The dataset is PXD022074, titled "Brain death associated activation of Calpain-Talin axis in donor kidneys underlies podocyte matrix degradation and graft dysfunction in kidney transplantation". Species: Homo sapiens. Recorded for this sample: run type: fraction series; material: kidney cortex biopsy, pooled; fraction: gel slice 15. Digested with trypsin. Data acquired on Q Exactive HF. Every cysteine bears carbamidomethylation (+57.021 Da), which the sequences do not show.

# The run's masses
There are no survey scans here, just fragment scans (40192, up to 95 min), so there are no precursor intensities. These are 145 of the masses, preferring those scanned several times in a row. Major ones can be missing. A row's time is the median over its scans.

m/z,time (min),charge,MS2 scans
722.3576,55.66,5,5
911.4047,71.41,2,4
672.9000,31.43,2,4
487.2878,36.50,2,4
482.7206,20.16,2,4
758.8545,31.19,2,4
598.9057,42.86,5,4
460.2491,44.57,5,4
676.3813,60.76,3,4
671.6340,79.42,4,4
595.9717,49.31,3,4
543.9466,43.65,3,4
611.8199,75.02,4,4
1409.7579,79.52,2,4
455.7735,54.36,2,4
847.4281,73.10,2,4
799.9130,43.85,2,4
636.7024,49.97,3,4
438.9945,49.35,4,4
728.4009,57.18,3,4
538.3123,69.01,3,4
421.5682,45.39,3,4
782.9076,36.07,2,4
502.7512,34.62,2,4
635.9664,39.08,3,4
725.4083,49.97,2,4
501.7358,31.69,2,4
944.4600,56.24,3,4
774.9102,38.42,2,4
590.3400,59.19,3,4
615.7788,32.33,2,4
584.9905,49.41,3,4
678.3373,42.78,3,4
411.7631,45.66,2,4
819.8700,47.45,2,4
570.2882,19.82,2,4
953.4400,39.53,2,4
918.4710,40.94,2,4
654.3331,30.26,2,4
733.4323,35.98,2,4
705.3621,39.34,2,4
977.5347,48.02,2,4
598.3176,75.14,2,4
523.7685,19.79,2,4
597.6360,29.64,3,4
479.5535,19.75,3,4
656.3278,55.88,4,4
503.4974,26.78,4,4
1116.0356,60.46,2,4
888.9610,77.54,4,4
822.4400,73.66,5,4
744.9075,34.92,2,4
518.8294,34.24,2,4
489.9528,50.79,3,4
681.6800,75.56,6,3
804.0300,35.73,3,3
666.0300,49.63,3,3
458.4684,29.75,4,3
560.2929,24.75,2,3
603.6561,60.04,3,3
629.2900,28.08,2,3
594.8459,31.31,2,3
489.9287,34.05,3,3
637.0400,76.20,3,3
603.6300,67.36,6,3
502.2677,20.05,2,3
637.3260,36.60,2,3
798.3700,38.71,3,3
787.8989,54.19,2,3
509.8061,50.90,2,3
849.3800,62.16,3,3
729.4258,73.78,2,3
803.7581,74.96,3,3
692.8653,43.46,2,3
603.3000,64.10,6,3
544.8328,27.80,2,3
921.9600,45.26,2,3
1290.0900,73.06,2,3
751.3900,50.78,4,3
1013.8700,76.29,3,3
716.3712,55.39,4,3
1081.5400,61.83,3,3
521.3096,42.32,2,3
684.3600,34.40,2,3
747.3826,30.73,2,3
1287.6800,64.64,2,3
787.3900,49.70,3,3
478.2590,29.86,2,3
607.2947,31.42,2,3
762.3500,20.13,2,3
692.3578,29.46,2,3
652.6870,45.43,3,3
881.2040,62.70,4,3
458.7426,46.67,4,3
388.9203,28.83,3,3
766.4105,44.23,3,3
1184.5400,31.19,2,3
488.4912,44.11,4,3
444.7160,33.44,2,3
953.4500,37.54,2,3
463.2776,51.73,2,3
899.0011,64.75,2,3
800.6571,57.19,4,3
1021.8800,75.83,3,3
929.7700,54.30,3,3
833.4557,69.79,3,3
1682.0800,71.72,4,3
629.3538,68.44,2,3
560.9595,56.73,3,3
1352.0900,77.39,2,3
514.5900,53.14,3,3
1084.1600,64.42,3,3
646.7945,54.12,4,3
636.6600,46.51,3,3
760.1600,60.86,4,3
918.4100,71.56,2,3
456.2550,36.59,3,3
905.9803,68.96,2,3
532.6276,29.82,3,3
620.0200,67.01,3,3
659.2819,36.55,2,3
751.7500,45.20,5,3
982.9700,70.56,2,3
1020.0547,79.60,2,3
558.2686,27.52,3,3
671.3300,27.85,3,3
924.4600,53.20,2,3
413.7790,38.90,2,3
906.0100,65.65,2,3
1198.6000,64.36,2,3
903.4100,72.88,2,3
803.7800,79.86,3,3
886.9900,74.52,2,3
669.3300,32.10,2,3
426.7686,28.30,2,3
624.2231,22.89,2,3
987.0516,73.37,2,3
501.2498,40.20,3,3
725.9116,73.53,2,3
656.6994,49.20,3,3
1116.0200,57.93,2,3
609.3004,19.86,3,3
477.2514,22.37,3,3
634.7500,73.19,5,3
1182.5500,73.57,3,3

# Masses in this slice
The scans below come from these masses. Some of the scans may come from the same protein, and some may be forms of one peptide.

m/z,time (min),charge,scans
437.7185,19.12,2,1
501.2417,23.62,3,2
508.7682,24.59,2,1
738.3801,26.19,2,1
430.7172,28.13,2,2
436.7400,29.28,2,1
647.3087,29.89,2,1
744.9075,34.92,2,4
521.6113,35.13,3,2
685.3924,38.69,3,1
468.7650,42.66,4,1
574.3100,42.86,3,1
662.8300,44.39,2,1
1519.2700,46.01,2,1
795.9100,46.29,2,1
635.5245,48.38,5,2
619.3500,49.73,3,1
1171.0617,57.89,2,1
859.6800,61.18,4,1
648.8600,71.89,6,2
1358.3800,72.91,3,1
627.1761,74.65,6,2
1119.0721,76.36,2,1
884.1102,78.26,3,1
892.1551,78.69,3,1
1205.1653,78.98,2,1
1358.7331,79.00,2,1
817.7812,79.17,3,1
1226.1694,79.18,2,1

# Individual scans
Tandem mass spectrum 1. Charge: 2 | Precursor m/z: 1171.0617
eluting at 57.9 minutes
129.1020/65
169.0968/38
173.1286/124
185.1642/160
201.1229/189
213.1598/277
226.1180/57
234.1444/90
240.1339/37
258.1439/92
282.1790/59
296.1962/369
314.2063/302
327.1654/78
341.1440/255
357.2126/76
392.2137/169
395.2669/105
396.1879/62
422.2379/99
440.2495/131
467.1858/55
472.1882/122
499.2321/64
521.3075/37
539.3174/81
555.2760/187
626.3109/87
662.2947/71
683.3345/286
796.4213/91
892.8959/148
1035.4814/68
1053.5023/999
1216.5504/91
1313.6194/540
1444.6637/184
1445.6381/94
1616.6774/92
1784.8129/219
Peptide candidates: {"IVTVGSPAGDMPYPCLGAYGTSK": "99%"}
From: 11-beta-hydroxysteroid dehydrogenase type 2 (HSD11B2, P80365)
Annotated peaks: 234.1444 is y2, 392.2137 is y4, 555.2760 is y5, 626.3109 is y6, 683.3345 is y7, 796.4213 is y8, 1053.5023 is y10, 1216.5504 is y11, 1313.6194 is y12, 1444.6637 is y13, 1784.8129 is y17, 892.8959 is y17++, 213.1598 is b2, 314.2063 is b3, 129.1020 is y1-H2O, 1035.4814 is y10-H2O, 296.1962 is b3-H2O, 395.2669 is b4-H2O, 539.3174 is b6-H2O, 185.1642 is a2, 169.0968 is int(PA), 173.1286 is int(VT-CO), 201.1229 is int(VT), 226.1180 is int(PAG), 240.1339 is int(TVG-H2O), 258.1439 is int(TVG), 341.1440 is int(PAGD), 357.2126 is int(VTVG), 472.1882 is int(PAGDM), 499.2321 is int(PCLGA), 662.2947 is int(PCLGAY)

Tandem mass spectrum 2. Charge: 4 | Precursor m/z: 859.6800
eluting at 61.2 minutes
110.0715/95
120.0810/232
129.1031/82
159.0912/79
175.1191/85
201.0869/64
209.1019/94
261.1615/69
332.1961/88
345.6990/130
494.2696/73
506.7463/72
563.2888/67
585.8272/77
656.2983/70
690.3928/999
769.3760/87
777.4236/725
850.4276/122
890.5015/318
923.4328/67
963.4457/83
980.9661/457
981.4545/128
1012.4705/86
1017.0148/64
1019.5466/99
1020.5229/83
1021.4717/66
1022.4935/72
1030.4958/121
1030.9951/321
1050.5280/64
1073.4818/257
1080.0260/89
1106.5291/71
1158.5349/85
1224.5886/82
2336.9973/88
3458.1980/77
Peptide candidates: {"AHTTSTGLWGLVN(+0.98)NAGHNEVVADAELSPVATFR": "20%", "AHTTSTGLWGLVNNAGHNEVVADAELSPVATFR at M+1": "20%", "AHTTSTGLWGLVNN(+0.98)AGHNEVVADAELSPVATFR": "20%", "AHTTSTGLWGLVNNAGHN(+0.98)EVVADAELSPVATFR": "15%"}
From: 11-beta-hydroxysteroid dehydrogenase type 2 (HSD11B2, P80365), if the peptide is right
Annotated peaks (first sequence): 175.1191 is y1, 494.2696 is y4, 690.3928 is y6, 345.6990 is y6++, 777.4236 is y7, 890.5015 is y8, 1019.5466 is y9, 1106.5291 is y21++, 209.1019 is b2, 656.2983 is b7, 769.3760 is b8, 1012.4705 is b10, 506.7463 is b10++, 563.2888 is b11++, 981.4545 is b19++, 1030.9951 is b20++, 850.4276 is y16-H2O++, 1022.4935 is b20-NH3++, 201.0869 is int(AE), 110.0715 is imm. H, 120.0810 is imm. F, 159.0912 is imm. W

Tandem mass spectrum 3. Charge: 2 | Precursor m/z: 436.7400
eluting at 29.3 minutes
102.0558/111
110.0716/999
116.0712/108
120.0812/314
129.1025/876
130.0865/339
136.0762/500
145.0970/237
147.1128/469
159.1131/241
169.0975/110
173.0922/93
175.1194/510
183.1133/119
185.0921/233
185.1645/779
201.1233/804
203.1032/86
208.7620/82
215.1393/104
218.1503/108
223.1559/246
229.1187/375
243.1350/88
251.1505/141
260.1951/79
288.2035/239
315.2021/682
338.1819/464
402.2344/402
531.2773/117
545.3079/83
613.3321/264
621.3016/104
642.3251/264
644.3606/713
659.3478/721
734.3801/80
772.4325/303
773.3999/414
Peptide candidates: {"VELESPAK": "99%"}
From: IgG receptor FcRn large subunit p51 (FCGRT, P55899)
Annotated peaks: 147.1128 is y1, 218.1503 is y2, 315.2021 is y3, 402.2344 is y4, 531.2773 is y5, 644.3606 is y6, 773.3999 is y7, 229.1187 is b2, 129.1025 is y1-H2O, 130.0865 is y1-NH3, 201.1233 is a2, 102.0558 is imm. E

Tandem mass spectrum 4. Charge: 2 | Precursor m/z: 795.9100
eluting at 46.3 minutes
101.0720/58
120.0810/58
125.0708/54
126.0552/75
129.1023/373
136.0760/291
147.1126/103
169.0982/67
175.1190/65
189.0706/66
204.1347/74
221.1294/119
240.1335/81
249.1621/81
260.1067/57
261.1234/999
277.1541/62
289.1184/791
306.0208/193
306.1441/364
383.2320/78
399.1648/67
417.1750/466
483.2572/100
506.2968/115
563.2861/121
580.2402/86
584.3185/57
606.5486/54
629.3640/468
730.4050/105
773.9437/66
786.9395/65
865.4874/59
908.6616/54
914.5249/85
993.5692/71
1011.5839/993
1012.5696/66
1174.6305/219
Peptide candidates: {"(+27.99)-PYQYPALTPEQKK": "80%"}
From: Fructose-bisphosphate aldolase A (ALDOA, P04075), if the peptide is right
Annotated peaks: 147.1126 is y1, 629.3640 is y5, 730.4050 is y6, 914.5249 is y8, 1011.5839 is y9, 506.2968 is y9++, 1174.6305 is y10, 126.0552 is b1, 289.1184 is b2, 417.1750 is b3, 580.2402 is b4, 129.1023 is y1-H2O, 993.5692 is y9-H2O, 399.1648 is b3-H2O, 261.1234 is a2, 169.0982 is int(PA), 383.2320 is int(PALT), 483.2572 is int(PEQK), 101.0720 is imm. Q, 136.0760 is imm. Y

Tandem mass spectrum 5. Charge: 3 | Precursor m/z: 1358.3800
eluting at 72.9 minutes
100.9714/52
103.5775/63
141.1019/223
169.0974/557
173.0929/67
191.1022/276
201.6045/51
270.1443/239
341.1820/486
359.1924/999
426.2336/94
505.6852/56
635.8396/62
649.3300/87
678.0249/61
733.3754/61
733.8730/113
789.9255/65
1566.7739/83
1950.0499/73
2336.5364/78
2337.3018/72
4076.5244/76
Peptide candidates: {"SGLPAPWISLRGDDTGVLLPTPGEAQDADLKDVNVIPATA at M+3": "50%", "SGLPAPWISLRGDDTGVLLPTPGEAQDADLKDVN(+0.98)VIPATA at M+2": "5%"}
From: IgG receptor FcRn large subunit p51 (FCGRT, P55899), if the peptide is right
Annotated peaks (first sequence): 191.1022 is y2, 359.1924 is y4, 426.2336 is b5, 733.3754 is b14++, 1566.7739 is b15, 173.0929 is y2-H2O, 341.1820 is y4-H2O, 141.1019 is int(PA-CO), 169.0974 is int(PA), 270.1443 is int(PAT), 733.8730 is b14++ M+1

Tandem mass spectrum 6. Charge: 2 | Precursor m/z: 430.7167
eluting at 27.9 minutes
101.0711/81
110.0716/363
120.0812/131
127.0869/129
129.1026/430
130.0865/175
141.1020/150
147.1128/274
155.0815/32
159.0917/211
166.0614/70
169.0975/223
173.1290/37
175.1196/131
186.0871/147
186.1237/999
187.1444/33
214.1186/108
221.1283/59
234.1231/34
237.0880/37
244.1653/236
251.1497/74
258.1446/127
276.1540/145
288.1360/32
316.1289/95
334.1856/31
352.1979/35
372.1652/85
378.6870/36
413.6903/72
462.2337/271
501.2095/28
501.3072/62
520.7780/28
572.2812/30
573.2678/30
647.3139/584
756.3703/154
Peptide candidates: {"NVGQWEK": "99%"}
From: 11-beta-hydroxysteroid dehydrogenase type 2 (HSD11B2, P80365)
Annotated peaks: 147.1128 is y1, 276.1540 is y2, 462.2337 is y3, 647.3139 is y5, 214.1186 is b2, 129.1026 is y1-H2O, 130.0865 is y1-NH3, 258.1446 is y2-H2O, 572.2812 is y4-H2O, 573.2678 is y4-NH3, 186.1237 is a2, 186.0871 is int(GQ), 288.1360 is int(WE-CO), 316.1289 is int(WE), 372.1652 is int(GQW), 501.2095 is int(GQWE), 101.0711 is imm. Q, 159.0917 is imm. W

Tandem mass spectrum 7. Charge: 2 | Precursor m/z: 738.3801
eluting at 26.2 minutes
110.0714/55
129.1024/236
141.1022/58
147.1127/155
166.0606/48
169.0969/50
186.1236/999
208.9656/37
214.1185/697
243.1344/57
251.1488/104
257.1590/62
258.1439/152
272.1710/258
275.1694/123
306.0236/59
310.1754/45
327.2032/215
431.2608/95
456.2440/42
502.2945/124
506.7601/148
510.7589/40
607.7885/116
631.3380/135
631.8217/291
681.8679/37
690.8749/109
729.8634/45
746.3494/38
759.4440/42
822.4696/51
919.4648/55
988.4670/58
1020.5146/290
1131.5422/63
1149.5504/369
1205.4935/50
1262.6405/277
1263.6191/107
Peptide candidates: {"NVIETCKEAGVQK": "99%"}
From: Sterol-4-alpha-carboxylate 3-dehydrogenase, decarboxylating (NSDHL, Q15738)
Annotated peaks: 147.1127 is y1, 275.1694 is y2, 431.2608 is y4, 502.2945 is y5, 631.3380 is y6, 759.4440 is y7, 919.4648 is y8, 1020.5146 is y9, 510.7589 is y9++, 1149.5504 is y10, 1262.6405 is y11, 631.8217 is y11++, 214.1185 is b2, 327.2032 is b3, 456.2440 is b4, 129.1024 is y1-H2O, 257.1590 is y2-H2O, 258.1439 is y2-NH3, 1131.5422 is y10-H2O, 310.1754 is b3-NH3, 186.1236 is a2, 729.8634 is precursor-NH3++, 243.1344 is int(IE)

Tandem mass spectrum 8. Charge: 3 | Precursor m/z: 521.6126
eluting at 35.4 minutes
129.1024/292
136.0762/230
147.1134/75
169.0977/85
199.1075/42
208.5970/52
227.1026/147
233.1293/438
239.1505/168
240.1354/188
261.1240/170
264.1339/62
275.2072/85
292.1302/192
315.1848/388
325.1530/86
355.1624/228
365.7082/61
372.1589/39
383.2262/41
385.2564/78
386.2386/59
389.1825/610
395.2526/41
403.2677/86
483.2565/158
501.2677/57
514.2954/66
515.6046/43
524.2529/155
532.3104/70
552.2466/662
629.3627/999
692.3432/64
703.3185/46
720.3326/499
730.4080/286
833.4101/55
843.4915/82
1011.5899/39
Peptide candidates: {"PYQYPALTPEQKK": "99%"}
From: Fructose-bisphosphate aldolase A (ALDOA, P04075)
Annotated peaks: 147.1134 is y1, 275.2072 is y2, 403.2677 is y3, 532.3104 is y4, 629.3627 is y5, 315.1848 is y5++, 730.4080 is y6, 365.7082 is y6++, 843.4915 is y7, 1011.5899 is y9, 261.1240 is b2, 389.1825 is b3, 552.2466 is b4, 720.3326 is b6, 833.4101 is b7, 129.1024 is y1-H2O, 385.2564 is y3-H2O, 386.2386 is y3-NH3, 514.2954 is y4-H2O, 372.1589 is b3-NH3, 703.3185 is b6-NH3, 233.1293 is a2, 524.2529 is a4, 692.3432 is a6, 515.6046 is precursor-H2O+++, 169.0977 is int(PA), 199.1075 is int(TP), 227.1026 is int(PE), 264.1339 is int(YQ-CO), 292.1302 is int(YQ), 355.1624 is int(PEQ), 383.2262 is int(PALT), 483.2565 is int(PEQK), 136.0762 is imm. Y

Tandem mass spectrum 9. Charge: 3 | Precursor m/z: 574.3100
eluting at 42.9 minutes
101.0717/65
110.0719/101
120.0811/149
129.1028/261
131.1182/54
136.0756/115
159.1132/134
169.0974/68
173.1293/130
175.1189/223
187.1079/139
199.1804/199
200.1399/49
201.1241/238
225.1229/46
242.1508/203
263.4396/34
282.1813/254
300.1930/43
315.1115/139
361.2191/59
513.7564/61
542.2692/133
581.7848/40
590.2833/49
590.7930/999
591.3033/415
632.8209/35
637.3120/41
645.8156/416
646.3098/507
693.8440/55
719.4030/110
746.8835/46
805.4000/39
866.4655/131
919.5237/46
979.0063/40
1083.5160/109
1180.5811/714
Peptide candidates: {"VSIIQPGCFKTESVR": "90%"}
From: 11-beta-hydroxysteroid dehydrogenase type 2 (HSD11B2, P80365)
Annotated peaks: 175.1189 is y1, 361.2191 is y3, 591.3033 is y5, 719.4030 is y6, 866.4655 is y7, 513.7564 is y8++, 1083.5160 is y9, 542.2692 is y9++, 1180.5811 is y10, 590.7930 is y10++, 187.1079 is b2, 300.1930 is b3, 581.7848 is y10-H2O++, 645.8156 is y11-H2O++, 646.3098 is y11-NH3++, 169.0974 is b2-H2O, 282.1813 is b3-H2O, 159.1132 is a2, 173.1293 is int(SI-CO), 201.1241 is int(SI), 242.1508 is int(IQ), 315.1115 is int(PGC), 101.0717 is imm. Q, 120.0811 is imm. F

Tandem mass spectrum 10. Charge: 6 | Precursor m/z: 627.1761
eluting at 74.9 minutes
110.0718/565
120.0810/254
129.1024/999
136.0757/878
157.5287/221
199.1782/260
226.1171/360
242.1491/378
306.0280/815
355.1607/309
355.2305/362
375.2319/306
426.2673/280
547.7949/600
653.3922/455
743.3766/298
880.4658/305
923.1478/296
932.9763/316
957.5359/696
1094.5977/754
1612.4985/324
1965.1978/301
Peptide candidates: {"QLLLANLPQELLQAYGKDYIEHLHGQFLHSLR": "90%"}
From: 11-beta-hydroxysteroid dehydrogenase type 2 (HSD11B2, P80365)
Annotated peaks: 375.2319 is y3, 957.5359 is y8, 1094.5977 is y9, 547.7949 is y9++, 932.9763 is y15++, 923.1478 is y23+++, 242.1491 is b2, 355.2305 is b3, 653.3922 is b6, 226.1171 is int(PQ), 355.1607 is int(PQE), 426.2673 is int(LLQA), 110.0718 is imm. H, 120.0810 is imm. F, 136.0757 is imm. Y

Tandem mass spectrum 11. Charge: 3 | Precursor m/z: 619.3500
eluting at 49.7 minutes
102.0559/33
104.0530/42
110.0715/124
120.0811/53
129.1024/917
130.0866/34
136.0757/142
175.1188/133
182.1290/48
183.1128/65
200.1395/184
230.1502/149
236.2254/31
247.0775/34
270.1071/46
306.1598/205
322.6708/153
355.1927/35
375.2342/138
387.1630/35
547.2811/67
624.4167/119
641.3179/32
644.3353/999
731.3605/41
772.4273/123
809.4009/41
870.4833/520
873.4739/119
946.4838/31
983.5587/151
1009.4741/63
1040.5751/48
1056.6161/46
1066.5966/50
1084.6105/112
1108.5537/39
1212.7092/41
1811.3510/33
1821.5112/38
Peptide candidates: {"LRLLQMDLTKPGDISR": "99%"}
From: 11-beta-hydroxysteroid dehydrogenase type 2 (HSD11B2, P80365)
Annotated peaks: 175.1188 is y1, 375.2342 is y3, 547.2811 is y5, 644.3353 is y6, 322.6708 is y6++, 772.4273 is y7, 873.4739 is y8, 624.4167 is b5, 870.4833 is b7, 983.5587 is b8, 1084.6105 is b9, 1212.7092 is b10, 1066.5966 is b9-H2O, 1056.6161 is a9, 230.1502 is int(TK), 270.1071 is int(PGD), 104.0530 is imm. M

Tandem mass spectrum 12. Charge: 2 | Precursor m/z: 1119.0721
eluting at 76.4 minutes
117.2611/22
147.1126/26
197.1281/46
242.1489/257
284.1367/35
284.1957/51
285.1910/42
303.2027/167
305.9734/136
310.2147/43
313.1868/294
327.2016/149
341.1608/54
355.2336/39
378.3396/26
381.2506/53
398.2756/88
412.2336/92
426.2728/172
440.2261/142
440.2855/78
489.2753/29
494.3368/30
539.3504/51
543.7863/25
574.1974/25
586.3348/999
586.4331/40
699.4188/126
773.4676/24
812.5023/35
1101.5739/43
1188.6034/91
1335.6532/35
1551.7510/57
Peptide candidates: {"AAVALLM(+15.99)DTFSCELLPWGVK": "99%"}
From: 11-beta-hydroxysteroid dehydrogenase type 2 (HSD11B2, P80365)
Annotated peaks: 147.1126 is y1, 303.2027 is y3, 586.3348 is y5, 699.4188 is y6, 812.5023 is y7, 1101.5739 is y9, 1188.6034 is y10, 1551.7510 is y13, 242.1489 is b3, 313.1868 is b4, 426.2728 is b5, 539.3504 is b6, 285.1910 is y3-H2O, 398.2756 is a5, 284.1367 is int(PW), 284.1957 is int(VAL), 341.1608 is int(PWG), 355.2336 is int(AVAL), 440.2261 is int(PWGV)

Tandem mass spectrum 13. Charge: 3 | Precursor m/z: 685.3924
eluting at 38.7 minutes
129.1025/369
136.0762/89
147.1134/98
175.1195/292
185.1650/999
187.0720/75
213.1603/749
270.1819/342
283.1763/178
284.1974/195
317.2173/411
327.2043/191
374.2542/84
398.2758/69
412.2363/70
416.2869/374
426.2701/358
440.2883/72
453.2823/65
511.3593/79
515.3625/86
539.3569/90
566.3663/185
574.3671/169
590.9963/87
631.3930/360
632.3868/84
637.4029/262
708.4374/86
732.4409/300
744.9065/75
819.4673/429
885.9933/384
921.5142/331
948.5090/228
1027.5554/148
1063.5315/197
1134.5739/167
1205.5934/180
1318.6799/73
Peptide candidates: {"IVAPGKGILAADESTGSIAKR": "99%"}
From: Fructose-bisphosphate aldolase A (ALDOA, P04075)
Annotated peaks: 175.1195 is y1, 374.2542 is y3, 574.3671 is y5, 631.3930 is y6, 732.4409 is y7, 819.4673 is y8, 948.5090 is y9, 1063.5315 is y10, 1134.5739 is y11, 1205.5934 is y12, 1318.6799 is y13, 744.9065 is y15++, 885.9933 is y18++, 590.9963 is y18+++, 921.5142 is y19++, 213.1603 is b2, 284.1974 is b3, 566.3663 is b6, 185.1650 is a2, 187.0720 is int(AD), 283.1763 is int(PGK), 453.2823 is int(PGKGI)

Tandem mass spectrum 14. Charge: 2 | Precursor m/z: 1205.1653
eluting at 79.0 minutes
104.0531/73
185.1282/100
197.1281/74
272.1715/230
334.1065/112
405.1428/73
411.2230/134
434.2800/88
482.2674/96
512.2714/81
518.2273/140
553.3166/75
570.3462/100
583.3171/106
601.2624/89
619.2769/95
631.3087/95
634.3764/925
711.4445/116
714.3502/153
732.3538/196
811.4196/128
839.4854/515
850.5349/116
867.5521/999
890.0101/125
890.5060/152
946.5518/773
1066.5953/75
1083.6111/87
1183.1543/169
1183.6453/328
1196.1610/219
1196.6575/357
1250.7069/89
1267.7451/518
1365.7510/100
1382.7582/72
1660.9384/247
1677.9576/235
Peptide candidates: {"LAMSDLTPVVDAITDALLAARPR": "90%"}
From: 11-beta-hydroxysteroid dehydrogenase type 2 (HSD11B2, P80365)
Annotated peaks: 272.1715 is y2, 570.3462 is y5, 867.5521 is y8, 1267.7451 is y12, 634.3764 is y12++, 1677.9576 is y16, 839.4854 is y16++, 890.0101 is y17++, 946.5518 is y18++, 185.1282 is b2, 518.2273 is b5, 631.3087 is b6, 732.3538 is b7, 553.3166 is y5-NH3, 1066.5953 is y10-NH3, 1365.7510 is y13-NH3, 1660.9384 is y16-NH3, 714.3502 is b7-H2O, 1196.1610 is precursor-H2O++, 1196.6575 is precursor-NH3++, 197.1281 is int(PV), 334.1065 is int(MSD), 405.1428 is int(AMSD), 411.2230 is int(PVVD), 104.0531 is imm. M, 890.5060 is y17++ M+1

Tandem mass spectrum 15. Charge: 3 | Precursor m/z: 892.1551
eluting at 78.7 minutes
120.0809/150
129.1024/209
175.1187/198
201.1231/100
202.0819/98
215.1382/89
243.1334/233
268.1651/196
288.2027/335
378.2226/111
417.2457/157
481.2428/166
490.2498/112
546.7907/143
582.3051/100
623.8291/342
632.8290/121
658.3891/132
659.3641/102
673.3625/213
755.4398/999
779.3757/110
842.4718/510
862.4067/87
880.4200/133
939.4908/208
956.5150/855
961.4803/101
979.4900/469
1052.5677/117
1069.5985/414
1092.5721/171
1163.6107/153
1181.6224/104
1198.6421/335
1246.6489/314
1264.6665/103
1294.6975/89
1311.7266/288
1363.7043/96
Peptide candidates: {"KLDSMGFTVLATVLELNSPGAIELR": "99%"}
From: 11-beta-hydroxysteroid dehydrogenase type 2 (HSD11B2, P80365)
Annotated peaks: 175.1187 is y1, 288.2027 is y2, 417.2457 is y3, 658.3891 is y6, 755.4398 is y7, 378.2226 is y7++, 842.4718 is y8, 956.5150 is y9, 1069.5985 is y10, 1198.6421 is y11, 1311.7266 is y12, 779.3757 is b7, 880.4200 is b8, 979.4900 is b9, 490.2498 is b9++, 1092.5721 is b10, 546.7907 is b10++, 1163.6107 is b11, 582.3051 is b11++, 1264.6665 is b12, 632.8290 is b12++, 939.4908 is y9-NH3, 1052.5677 is y10-NH3, 1181.6224 is y11-NH3, 1294.6975 is y12-NH3, 862.4067 is b8-H2O, 961.4803 is b9-H2O, 481.2428 is b9-H2O++, 1246.6489 is b12-H2O, 623.8291 is b12-H2O++, 673.3625 is b13-H2O++, 201.1231 is int(TV), 202.0819 is int(NS), 215.1382 is int(LE-CO), 243.1334 is int(LE), 120.0809 is imm. F

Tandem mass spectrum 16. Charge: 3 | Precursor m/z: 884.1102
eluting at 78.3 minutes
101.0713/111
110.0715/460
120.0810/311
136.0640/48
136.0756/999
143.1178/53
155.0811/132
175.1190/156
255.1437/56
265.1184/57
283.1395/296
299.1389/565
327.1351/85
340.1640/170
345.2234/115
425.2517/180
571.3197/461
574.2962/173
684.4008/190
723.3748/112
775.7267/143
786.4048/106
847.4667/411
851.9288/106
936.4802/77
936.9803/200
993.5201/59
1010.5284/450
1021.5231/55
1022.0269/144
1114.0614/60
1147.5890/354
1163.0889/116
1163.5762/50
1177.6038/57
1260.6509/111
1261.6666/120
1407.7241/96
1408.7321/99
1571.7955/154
Peptide candidates: {"YYPGQGLGLMYFIHYYLPEGLR": "99%"}
From: 11-beta-hydroxysteroid dehydrogenase type 2 (HSD11B2, P80365)
Annotated peaks: 175.1190 is y1, 345.2234 is y3, 571.3197 is y5, 684.4008 is y6, 847.4667 is y7, 1010.5284 is y8, 1147.5890 is y9, 574.2962 is y9++, 1260.6509 is y10, 1407.7241 is y11, 936.4802 is y15++, 1021.5231 is y17++, 1114.0614 is y19++, 327.1351 is b2, 299.1389 is a2, 155.0811 is int(PG), 283.1395 is int(PGQ), 101.0713 is imm. Q, 110.0715 is imm. H, 120.0810 is imm. F, 136.0756 is imm. Y, 1408.7321 is y11 M+1

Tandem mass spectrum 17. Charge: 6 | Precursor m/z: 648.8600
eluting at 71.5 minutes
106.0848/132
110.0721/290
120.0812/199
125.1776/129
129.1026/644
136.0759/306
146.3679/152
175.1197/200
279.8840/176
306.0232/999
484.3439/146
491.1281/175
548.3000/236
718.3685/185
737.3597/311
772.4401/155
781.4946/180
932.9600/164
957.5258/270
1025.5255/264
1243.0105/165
Peptide candidates: {"KQLLLANLPQELLQAYGKDYIEHLHGQFLHSLR at M+2": "55%"}
From: 11-beta-hydroxysteroid dehydrogenase type 2 (HSD11B2, P80365), if the peptide is right
Annotated peaks: 175.1197 is y1, 772.4401 is y6, 957.5258 is y8, 932.9600 is y15++, 1025.5255 is y17++, 781.4946 is b7, 110.0721 is imm. H, 120.0812 is imm. F, 136.0759 is imm. Y

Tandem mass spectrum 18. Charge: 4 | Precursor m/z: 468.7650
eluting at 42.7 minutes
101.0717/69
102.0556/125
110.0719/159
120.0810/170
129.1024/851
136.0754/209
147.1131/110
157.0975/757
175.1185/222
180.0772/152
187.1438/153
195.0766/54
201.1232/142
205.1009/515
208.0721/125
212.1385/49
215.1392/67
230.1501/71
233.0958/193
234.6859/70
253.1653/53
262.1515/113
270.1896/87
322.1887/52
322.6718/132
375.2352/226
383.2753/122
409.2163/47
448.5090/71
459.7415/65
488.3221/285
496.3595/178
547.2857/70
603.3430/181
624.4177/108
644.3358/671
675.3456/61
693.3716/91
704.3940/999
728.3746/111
Relative to scan 11, this peptide measures about 16.00 Da heavier. The peaks in common include scan 11's b5, y1, y3, y5, y6 and y6++.
Peptide candidates: {"LRLLQM(+15.99)DLTKPGDISR": "99%"}
From: 11-beta-hydroxysteroid dehydrogenase type 2 (HSD11B2, P80365)
Annotated peaks: 175.1185 is y1, 262.1515 is y2, 375.2352 is y3, 547.2857 is y5, 644.3358 is y6, 322.6718 is y6++, 270.1896 is b2, 383.2753 is b3, 496.3595 is b4, 624.4177 is b5, 253.1653 is b2-NH3, 101.0717 is imm. Q

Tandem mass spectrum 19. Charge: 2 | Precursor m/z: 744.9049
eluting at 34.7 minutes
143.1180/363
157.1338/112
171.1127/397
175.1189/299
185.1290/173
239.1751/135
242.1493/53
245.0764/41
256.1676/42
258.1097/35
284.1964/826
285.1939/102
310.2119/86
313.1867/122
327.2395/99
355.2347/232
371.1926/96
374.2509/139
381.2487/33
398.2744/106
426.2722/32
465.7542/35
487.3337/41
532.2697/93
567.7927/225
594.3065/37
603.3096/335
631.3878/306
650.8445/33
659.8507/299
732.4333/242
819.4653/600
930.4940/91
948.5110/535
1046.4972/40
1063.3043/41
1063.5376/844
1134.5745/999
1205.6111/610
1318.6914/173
Compared with scan 13, this peptide measures about 565.36 Da lighter. Recurring here: that scan's y6, y7, y8, y9, y10, y11, y12 and y13. Shifted by that mass, divided by the ion's charge: scan 13's y18++ to 603.3096 (y12++ here).
Peptide candidates: {"GILAADESTGSIAKR": "99%"}
From: Fructose-bisphosphate aldolase A (ALDOA, P04075)
Annotated peaks: 175.1189 is y1, 374.2509 is y3, 487.3337 is y4, 631.3878 is y6, 732.4333 is y7, 819.4653 is y8, 948.5110 is y9, 1063.5376 is y10, 532.2697 is y10++, 1134.5745 is y11, 567.7927 is y11++, 1205.6111 is y12, 603.3096 is y12++, 1318.6914 is y13, 659.8507 is y13++, 171.1127 is b2, 284.1964 is b3, 355.2347 is b4, 426.2722 is b5, 930.4940 is y9-H2O, 465.7542 is y9-H2O++, 594.3065 is y12-H2O++, 650.8445 is y13-H2O++, 143.1180 is a2, 327.2395 is a4, 398.2744 is a5, 157.1338 is int(LA-CO), 185.1290 is int(LA), 245.0764 is int(DE), 256.1676 is int(LAA), 258.1097 is int(AAD), 371.1926 is int(LAAD)

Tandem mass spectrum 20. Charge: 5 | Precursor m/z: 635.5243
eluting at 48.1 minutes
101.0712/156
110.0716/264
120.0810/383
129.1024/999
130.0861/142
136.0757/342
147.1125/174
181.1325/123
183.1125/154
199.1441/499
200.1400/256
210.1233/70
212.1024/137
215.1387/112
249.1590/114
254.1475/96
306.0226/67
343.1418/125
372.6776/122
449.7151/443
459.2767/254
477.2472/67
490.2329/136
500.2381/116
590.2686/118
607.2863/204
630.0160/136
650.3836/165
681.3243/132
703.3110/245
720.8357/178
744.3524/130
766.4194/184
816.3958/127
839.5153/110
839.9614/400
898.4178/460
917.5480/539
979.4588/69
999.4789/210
Peptide candidates: {"(+42.01)-ALSDHHIYLEGTLLKPNMVTPGHACTQK": "40%"}
From: Fructose-bisphosphate aldolase A (ALDOA, P04075), if the peptide is right
Annotated peaks: 147.1125 is y1, 607.2863 is y5, 744.3524 is y6, 372.6776 is y6++, 898.4178 is y8, 449.7151 is y8++, 999.4789 is y9, 500.2381 is y9++, 720.8357 is y13++, 703.3110 is b6, 816.3958 is b7, 979.4588 is b8, 490.2329 is b8++, 129.1024 is y1-H2O, 130.0861 is y1-NH3, 590.2686 is y5-NH3, 681.3243 is b12-H2O++, 199.1441 is a2, 212.1024 is int(PN), 215.1387 is int(TL), 343.1418 is int(PNM), 101.0712 is imm. Q, 110.0716 is imm. H, 136.0757 is imm. Y

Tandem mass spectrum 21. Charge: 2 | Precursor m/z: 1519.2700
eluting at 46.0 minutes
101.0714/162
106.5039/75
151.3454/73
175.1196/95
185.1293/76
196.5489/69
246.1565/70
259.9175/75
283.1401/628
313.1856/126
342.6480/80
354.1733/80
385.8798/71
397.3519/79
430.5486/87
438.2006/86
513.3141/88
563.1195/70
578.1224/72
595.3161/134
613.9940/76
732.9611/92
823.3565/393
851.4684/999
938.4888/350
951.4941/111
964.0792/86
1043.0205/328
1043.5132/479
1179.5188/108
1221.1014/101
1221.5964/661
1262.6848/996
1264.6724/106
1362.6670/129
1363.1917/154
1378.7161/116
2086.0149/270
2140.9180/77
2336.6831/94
Peptide candidates: {"ALQPGQPGTTPPQ(+0.98)DAAQDPNLSPGPSPAVAR at M+1": "45%", "ALQPGQPGTTPPQDAAQ(+0.98)DPNLSPGPSPAVAR at M+1": "40%"}
From: 11-beta-hydroxysteroid dehydrogenase type 2 (HSD11B2, P80365)
Annotated peaks (first sequence): 175.1196 is y1, 246.1565 is y2, 513.3141 is y5, 851.4684 is y9, 938.4888 is y10, 1262.6848 is y13, 2086.0149 is y21, 1043.5132 is y21++, 1221.5964 is y25++, 1362.6670 is y28++, 185.1293 is b2, 313.1856 is b3, 595.3161 is b6, 951.4941 is b10, 283.1401 is int(QPG), 101.0714 is imm. Q

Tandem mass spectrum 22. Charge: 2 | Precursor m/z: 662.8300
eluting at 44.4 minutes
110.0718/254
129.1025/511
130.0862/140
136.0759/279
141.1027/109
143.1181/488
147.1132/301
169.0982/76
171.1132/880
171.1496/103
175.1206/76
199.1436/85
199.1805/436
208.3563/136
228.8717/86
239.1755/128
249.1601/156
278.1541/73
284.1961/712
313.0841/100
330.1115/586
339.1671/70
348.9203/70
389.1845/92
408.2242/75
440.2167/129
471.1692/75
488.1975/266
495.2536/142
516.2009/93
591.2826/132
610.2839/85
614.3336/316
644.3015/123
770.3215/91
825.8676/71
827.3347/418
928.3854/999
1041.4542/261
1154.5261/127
Peptide candidates: {"AVLITGCDSGFGK": "99%"}
From: 11-beta-hydroxysteroid dehydrogenase type 2 (HSD11B2, P80365)
Annotated peaks: 147.1132 is y1, 408.2242 is y4, 495.2536 is y5, 610.2839 is y6, 770.3215 is y7, 827.3347 is y8, 928.3854 is y9, 1041.4542 is y10, 171.1132 is b2, 284.1961 is b3, 129.1025 is y1-H2O, 130.0862 is y1-NH3, 143.1181 is a2

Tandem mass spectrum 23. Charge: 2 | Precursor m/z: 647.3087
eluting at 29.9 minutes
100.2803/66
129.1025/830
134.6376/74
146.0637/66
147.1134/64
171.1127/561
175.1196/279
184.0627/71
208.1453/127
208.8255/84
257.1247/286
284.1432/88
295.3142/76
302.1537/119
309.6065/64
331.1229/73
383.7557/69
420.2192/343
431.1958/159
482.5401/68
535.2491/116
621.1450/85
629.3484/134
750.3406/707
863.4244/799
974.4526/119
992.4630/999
Peptide candidates: unidentified

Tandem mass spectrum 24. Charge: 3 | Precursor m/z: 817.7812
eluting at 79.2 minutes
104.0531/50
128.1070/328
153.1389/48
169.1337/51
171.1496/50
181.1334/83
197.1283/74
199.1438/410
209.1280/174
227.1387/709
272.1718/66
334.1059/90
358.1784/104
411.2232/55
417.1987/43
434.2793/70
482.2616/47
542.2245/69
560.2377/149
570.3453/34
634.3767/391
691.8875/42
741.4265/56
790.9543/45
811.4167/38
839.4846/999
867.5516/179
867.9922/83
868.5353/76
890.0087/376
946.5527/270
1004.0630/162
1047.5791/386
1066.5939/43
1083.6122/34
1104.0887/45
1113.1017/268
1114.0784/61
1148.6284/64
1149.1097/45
Compared with scan 14, this peptide measures about 42.01 Da heavier. Shared peaks include that scan's y2, y5, y8, y12++, y16++, y17++ and y18++. Moved by the same mass: scan 14's b2 to 227.1387, b5 to 560.2377.
Peptide candidates: {"(+42.01)-LAMSDLTPVVDAITDALLAARPR": "85%"}
From: 11-beta-hydroxysteroid dehydrogenase type 2 (HSD11B2, P80365)
Annotated peaks: 272.1718 is y2, 570.3453 is y5, 867.5516 is y8, 434.2793 is y8++, 634.3767 is y12++, 691.8875 is y13++, 741.4265 is y14++, 790.9543 is y15++, 839.4846 is y16++, 890.0087 is y17++, 946.5527 is y18++, 1004.0630 is y19++, 1047.5791 is y20++, 1113.1017 is y21++, 1148.6284 is y22++, 227.1387 is b2, 358.1784 is b3, 560.2377 is b5, 1066.5939 is y10-NH3, 1104.0887 is y21-H2O++, 209.1280 is b2-H2O, 542.2245 is b5-H2O, 128.1070 is a1, 199.1438 is a2, 169.1337 is int(PV-CO), 197.1283 is int(PV), 334.1059 is int(MSD), 411.2232 is int(PVVD), 417.1987 is int(SDLT), 482.2616 is int(PVVDA), 104.0531 is imm. M

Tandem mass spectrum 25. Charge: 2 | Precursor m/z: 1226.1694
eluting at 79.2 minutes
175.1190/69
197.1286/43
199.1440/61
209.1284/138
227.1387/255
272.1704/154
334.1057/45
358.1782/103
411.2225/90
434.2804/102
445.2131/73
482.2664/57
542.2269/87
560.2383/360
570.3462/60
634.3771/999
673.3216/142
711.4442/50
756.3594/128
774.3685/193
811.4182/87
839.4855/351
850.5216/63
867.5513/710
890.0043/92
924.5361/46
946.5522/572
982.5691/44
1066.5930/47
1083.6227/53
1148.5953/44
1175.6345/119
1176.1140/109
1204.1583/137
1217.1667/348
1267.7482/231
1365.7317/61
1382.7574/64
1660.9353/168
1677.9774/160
Same neutral mass as scan 24, in a different charge state and at about the same time. The peaks in common include that scan's b5, y2, y5, y8, y12++, y16++, y17++ and y18++.
Peptide candidates: {"(+42.01)-LAMSDLTPVVDAITDALLAARPR": "85%"}
From: 11-beta-hydroxysteroid dehydrogenase type 2 (HSD11B2, P80365)
Annotated peaks: 175.1190 is y1, 272.1704 is y2, 570.3462 is y5, 867.5513 is y8, 982.5691 is y9, 1083.6227 is y10, 1267.7482 is y12, 634.3771 is y12++, 1677.9774 is y16, 839.4855 is y16++, 890.0043 is y17++, 946.5522 is y18++, 227.1387 is b2, 358.1782 is b3, 445.2131 is b4, 560.2383 is b5, 673.3216 is b6, 774.3685 is b7, 850.5216 is y8-NH3, 1066.5930 is y10-NH3, 1660.9353 is y16-NH3, 209.1284 is b2-H2O, 542.2269 is b5-H2O, 756.3594 is b7-H2O, 199.1440 is a2, 1217.1667 is precursor-H2O++, 197.1286 is int(PV), 334.1057 is int(MSD), 411.2225 is int(PVVD)

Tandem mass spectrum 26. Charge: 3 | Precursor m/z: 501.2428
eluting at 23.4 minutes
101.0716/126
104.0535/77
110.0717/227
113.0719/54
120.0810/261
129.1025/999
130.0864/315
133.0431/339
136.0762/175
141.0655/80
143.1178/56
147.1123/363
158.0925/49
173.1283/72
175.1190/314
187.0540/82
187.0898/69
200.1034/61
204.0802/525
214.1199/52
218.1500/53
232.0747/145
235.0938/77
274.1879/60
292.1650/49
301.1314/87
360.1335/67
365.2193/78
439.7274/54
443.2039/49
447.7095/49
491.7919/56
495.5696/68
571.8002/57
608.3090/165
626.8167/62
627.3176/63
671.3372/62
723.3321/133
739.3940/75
Peptide candidates: {"CAQYKKDGADFAK": "99%"}
From: Fructose-bisphosphate aldolase A (ALDOA, P04075) (or a close relative)
Annotated peaks: 147.1123 is y1, 218.1500 is y2, 365.2193 is y3, 608.3090 is y6, 723.3321 is y7, 571.8002 is y10++, 671.3372 is y12++, 232.0747 is b2, 360.1335 is b3, 447.7095 is b7++, 129.1025 is y1-H2O, 130.0864 is y1-NH3, 626.8167 is y11-H2O++, 627.3176 is y11-NH3++, 133.0431 is a1, 204.0802 is a2, 495.5696 is precursor-NH3+++, 200.1034 is int(AQ), 292.1650 is int(YK), 101.0716 is imm. Q, 120.0810 is imm. F, 136.0762 is imm. Y

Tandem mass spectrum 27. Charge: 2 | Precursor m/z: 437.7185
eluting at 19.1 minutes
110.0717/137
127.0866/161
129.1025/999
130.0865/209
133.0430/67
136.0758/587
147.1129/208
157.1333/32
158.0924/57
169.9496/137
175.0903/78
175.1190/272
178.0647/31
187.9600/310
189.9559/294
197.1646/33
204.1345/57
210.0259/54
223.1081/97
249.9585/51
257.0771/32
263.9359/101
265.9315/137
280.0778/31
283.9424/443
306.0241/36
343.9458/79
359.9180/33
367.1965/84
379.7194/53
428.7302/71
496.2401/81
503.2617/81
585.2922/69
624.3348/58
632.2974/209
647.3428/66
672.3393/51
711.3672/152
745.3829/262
Peptide candidates: {"YSKEYGK": "99%"}
From: IST1 homolog (IST1, P53990)
Annotated peaks: 147.1129 is y1, 204.1345 is y2, 367.1965 is y3, 496.2401 is y4, 624.3348 is y5, 711.3672 is y6, 129.1025 is y1-H2O, 130.0865 is y1-NH3, 223.1081 is a2, 136.0758 is imm. Y

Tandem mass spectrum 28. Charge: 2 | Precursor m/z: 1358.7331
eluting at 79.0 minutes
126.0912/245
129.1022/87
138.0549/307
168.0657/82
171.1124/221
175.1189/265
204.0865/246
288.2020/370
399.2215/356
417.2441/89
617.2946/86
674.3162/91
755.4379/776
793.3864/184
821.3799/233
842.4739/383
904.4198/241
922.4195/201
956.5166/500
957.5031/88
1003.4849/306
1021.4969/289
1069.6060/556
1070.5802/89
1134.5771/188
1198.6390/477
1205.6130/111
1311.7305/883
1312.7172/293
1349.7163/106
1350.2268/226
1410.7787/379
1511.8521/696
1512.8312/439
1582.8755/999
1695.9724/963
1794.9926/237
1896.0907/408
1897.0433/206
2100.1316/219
Compared with scan 15, this peptide measures about 42.01 Da heavier. The peaks in common include scan 15's y2, y3, y7, y8, y9, y10, y11 and y12. Shifted by that mass: that scan's b7 to 821.3799, b8 to 922.4195, b9 to 1021.4969, b10 to 1134.5771, b11 to 1205.6130.
Peptide candidates: {"(+42.01)-KLDSMGFTVLATVLELNSPGAIELR": "90%"}
From: 11-beta-hydroxysteroid dehydrogenase type 2 (HSD11B2, P80365)
Annotated peaks: 175.1189 is y1, 288.2020 is y2, 417.2441 is y3, 755.4379 is y7, 842.4739 is y8, 956.5166 is y9, 1069.6060 is y10, 1198.6390 is y11, 1311.7305 is y12, 1410.7787 is y13, 1511.8521 is y14, 1582.8755 is y15, 1695.9724 is y16, 1896.0907 is y18, 2100.1316 is y20, 171.1124 is b1, 399.2215 is b3, 617.2946 is b5, 674.3162 is b6, 821.3799 is b7, 922.4195 is b8, 1021.4969 is b9, 1134.5771 is b10, 1205.6130 is b11, 904.4198 is b8-H2O, 1003.4849 is b9-H2O, 793.3864 is a7, 1349.7163 is precursor-H2O++, 1350.2268 is precursor-NH3++

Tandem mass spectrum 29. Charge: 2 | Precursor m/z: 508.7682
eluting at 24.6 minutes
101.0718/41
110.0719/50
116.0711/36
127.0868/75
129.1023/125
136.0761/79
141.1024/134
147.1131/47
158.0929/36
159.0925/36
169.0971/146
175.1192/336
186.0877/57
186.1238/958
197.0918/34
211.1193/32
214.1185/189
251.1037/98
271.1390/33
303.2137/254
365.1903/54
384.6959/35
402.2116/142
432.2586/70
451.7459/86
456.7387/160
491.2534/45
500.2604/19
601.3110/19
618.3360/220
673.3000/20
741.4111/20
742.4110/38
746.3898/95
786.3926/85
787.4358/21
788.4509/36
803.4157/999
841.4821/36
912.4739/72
Against scan 6, this peptide measures about 156.10 Da heavier. Shared peaks include that scan's b2. Moved by the same mass: that scan's y1 to 303.2137 (y2 here), y2 to 432.2586 (y3 here), y3 to 618.3360 (y4 here), y5 to 803.4157 (y6 here).
Peptide candidates: {"NVGQWEKR": "99%"}
From: 11-beta-hydroxysteroid dehydrogenase type 2 (HSD11B2, P80365)
Annotated peaks: 175.1192 is y1, 303.2137 is y2, 432.2586 is y3, 618.3360 is y4, 746.3898 is y5, 803.4157 is y6, 402.2116 is y6++, 451.7459 is y7++, 214.1185 is b2, 271.1390 is b3, 158.0929 is y1-NH3, 601.3110 is y4-NH3, 365.1903 is y5-NH3++, 786.3926 is y6-NH3, 197.0918 is b2-NH3, 186.1238 is a2, 186.0877 is int(GQ), 101.0718 is imm. Q, 159.0925 is imm. W

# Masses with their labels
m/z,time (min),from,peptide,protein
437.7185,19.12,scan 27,YSKEYGK,IST1
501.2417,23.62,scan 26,CAQYKKDGADFAK,ALDOA (or a close relative)
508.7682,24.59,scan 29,NVGQWEKR,HSD11B2
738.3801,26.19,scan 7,NVIETCKEAGVQK,NSDHL
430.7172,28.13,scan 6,NVGQWEK,HSD11B2
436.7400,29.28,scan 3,VELESPAK,FCGRT
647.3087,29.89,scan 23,no label,-
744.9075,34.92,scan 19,GILAADESTGSIAKR,ALDOA
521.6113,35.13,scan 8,PYQYPALTPEQKK,ALDOA
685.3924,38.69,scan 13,IVAPGKGILAADESTGSIAKR,ALDOA
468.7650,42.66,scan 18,LRLLQM(+15.99)DLTKPGDISR,HSD11B2
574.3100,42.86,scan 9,VSIIQPGCFKTESVR,HSD11B2
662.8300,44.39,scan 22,AVLITGCDSGFGK,HSD11B2
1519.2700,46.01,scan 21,ALQPGQPGTTPPQ(+0.98)DAAQDPNLSPGPSPAVAR at M+1 (uncertain),HSD11B2
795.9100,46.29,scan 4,(+27.99)-PYQYPALTPEQKK (uncertain),"ALDOA, if the peptide is right"
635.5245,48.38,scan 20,(+42.01)-ALSDHHIYLEGTLLKPNMVTPGHACTQK (only a guess),"ALDOA, if the peptide is right"
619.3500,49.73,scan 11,LRLLQMDLTKPGDISR,HSD11B2
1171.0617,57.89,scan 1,IVTVGSPAGDMPYPCLGAYGTSK,HSD11B2
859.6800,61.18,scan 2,AHTTSTGLWGLVN(+0.98)NAGHNEVVADAELSPVATFR (only a guess),"HSD11B2, if the peptide is right"
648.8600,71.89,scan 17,KQLLLANLPQELLQAYGKDYIEHLHGQFLHSLR at M+2 (uncertain),"HSD11B2, if the peptide is right"
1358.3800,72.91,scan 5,SGLPAPWISLRGDDTGVLLPTPGEAQDADLKDVNVIPATA at M+3 (uncertain),"FCGRT, if the peptide is right"
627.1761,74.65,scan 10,QLLLANLPQELLQAYGKDYIEHLHGQFLHSLR,HSD11B2
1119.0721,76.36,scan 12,AAVALLM(+15.99)DTFSCELLPWGVK,HSD11B2
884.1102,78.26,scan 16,YYPGQGLGLMYFIHYYLPEGLR,HSD11B2
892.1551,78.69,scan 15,KLDSMGFTVLATVLELNSPGAIELR,HSD11B2
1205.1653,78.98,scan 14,LAMSDLTPVVDAITDALLAARPR,HSD11B2
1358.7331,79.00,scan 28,(+42.01)-KLDSMGFTVLATVLELNSPGAIELR,HSD11B2
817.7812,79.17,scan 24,(+42.01)-LAMSDLTPVVDAITDALLAARPR,HSD11B2
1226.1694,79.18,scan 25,(+42.01)-LAMSDLTPVVDAITDALLAARPR,HSD11B2

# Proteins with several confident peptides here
- Scans 1, 6, 9, 10, 11, 12, 14, 15, 16, 18, 21, 22, 24, 25, 28 and 29: 12 peptides of 11-beta-hydroxysteroid dehydrogenase type 2 (HSD11B2, P80365). These scans cover residues 84-96, 101-125, 132-147, 214-279, 281-335, 338-359 and 375-405 of its 405 residues. Scans 2 and 17 may belong here too.
- Scans 8, 13, 19 and 26: 4 peptides of Fructose-bisphosphate aldolase A (ALDOA, P04075). These scans cover residues 2-14, 23-43 and 135-147 of its 364 residues. 1 of the peptides could also come from a close relative. Scans 4 and 20 may belong here too.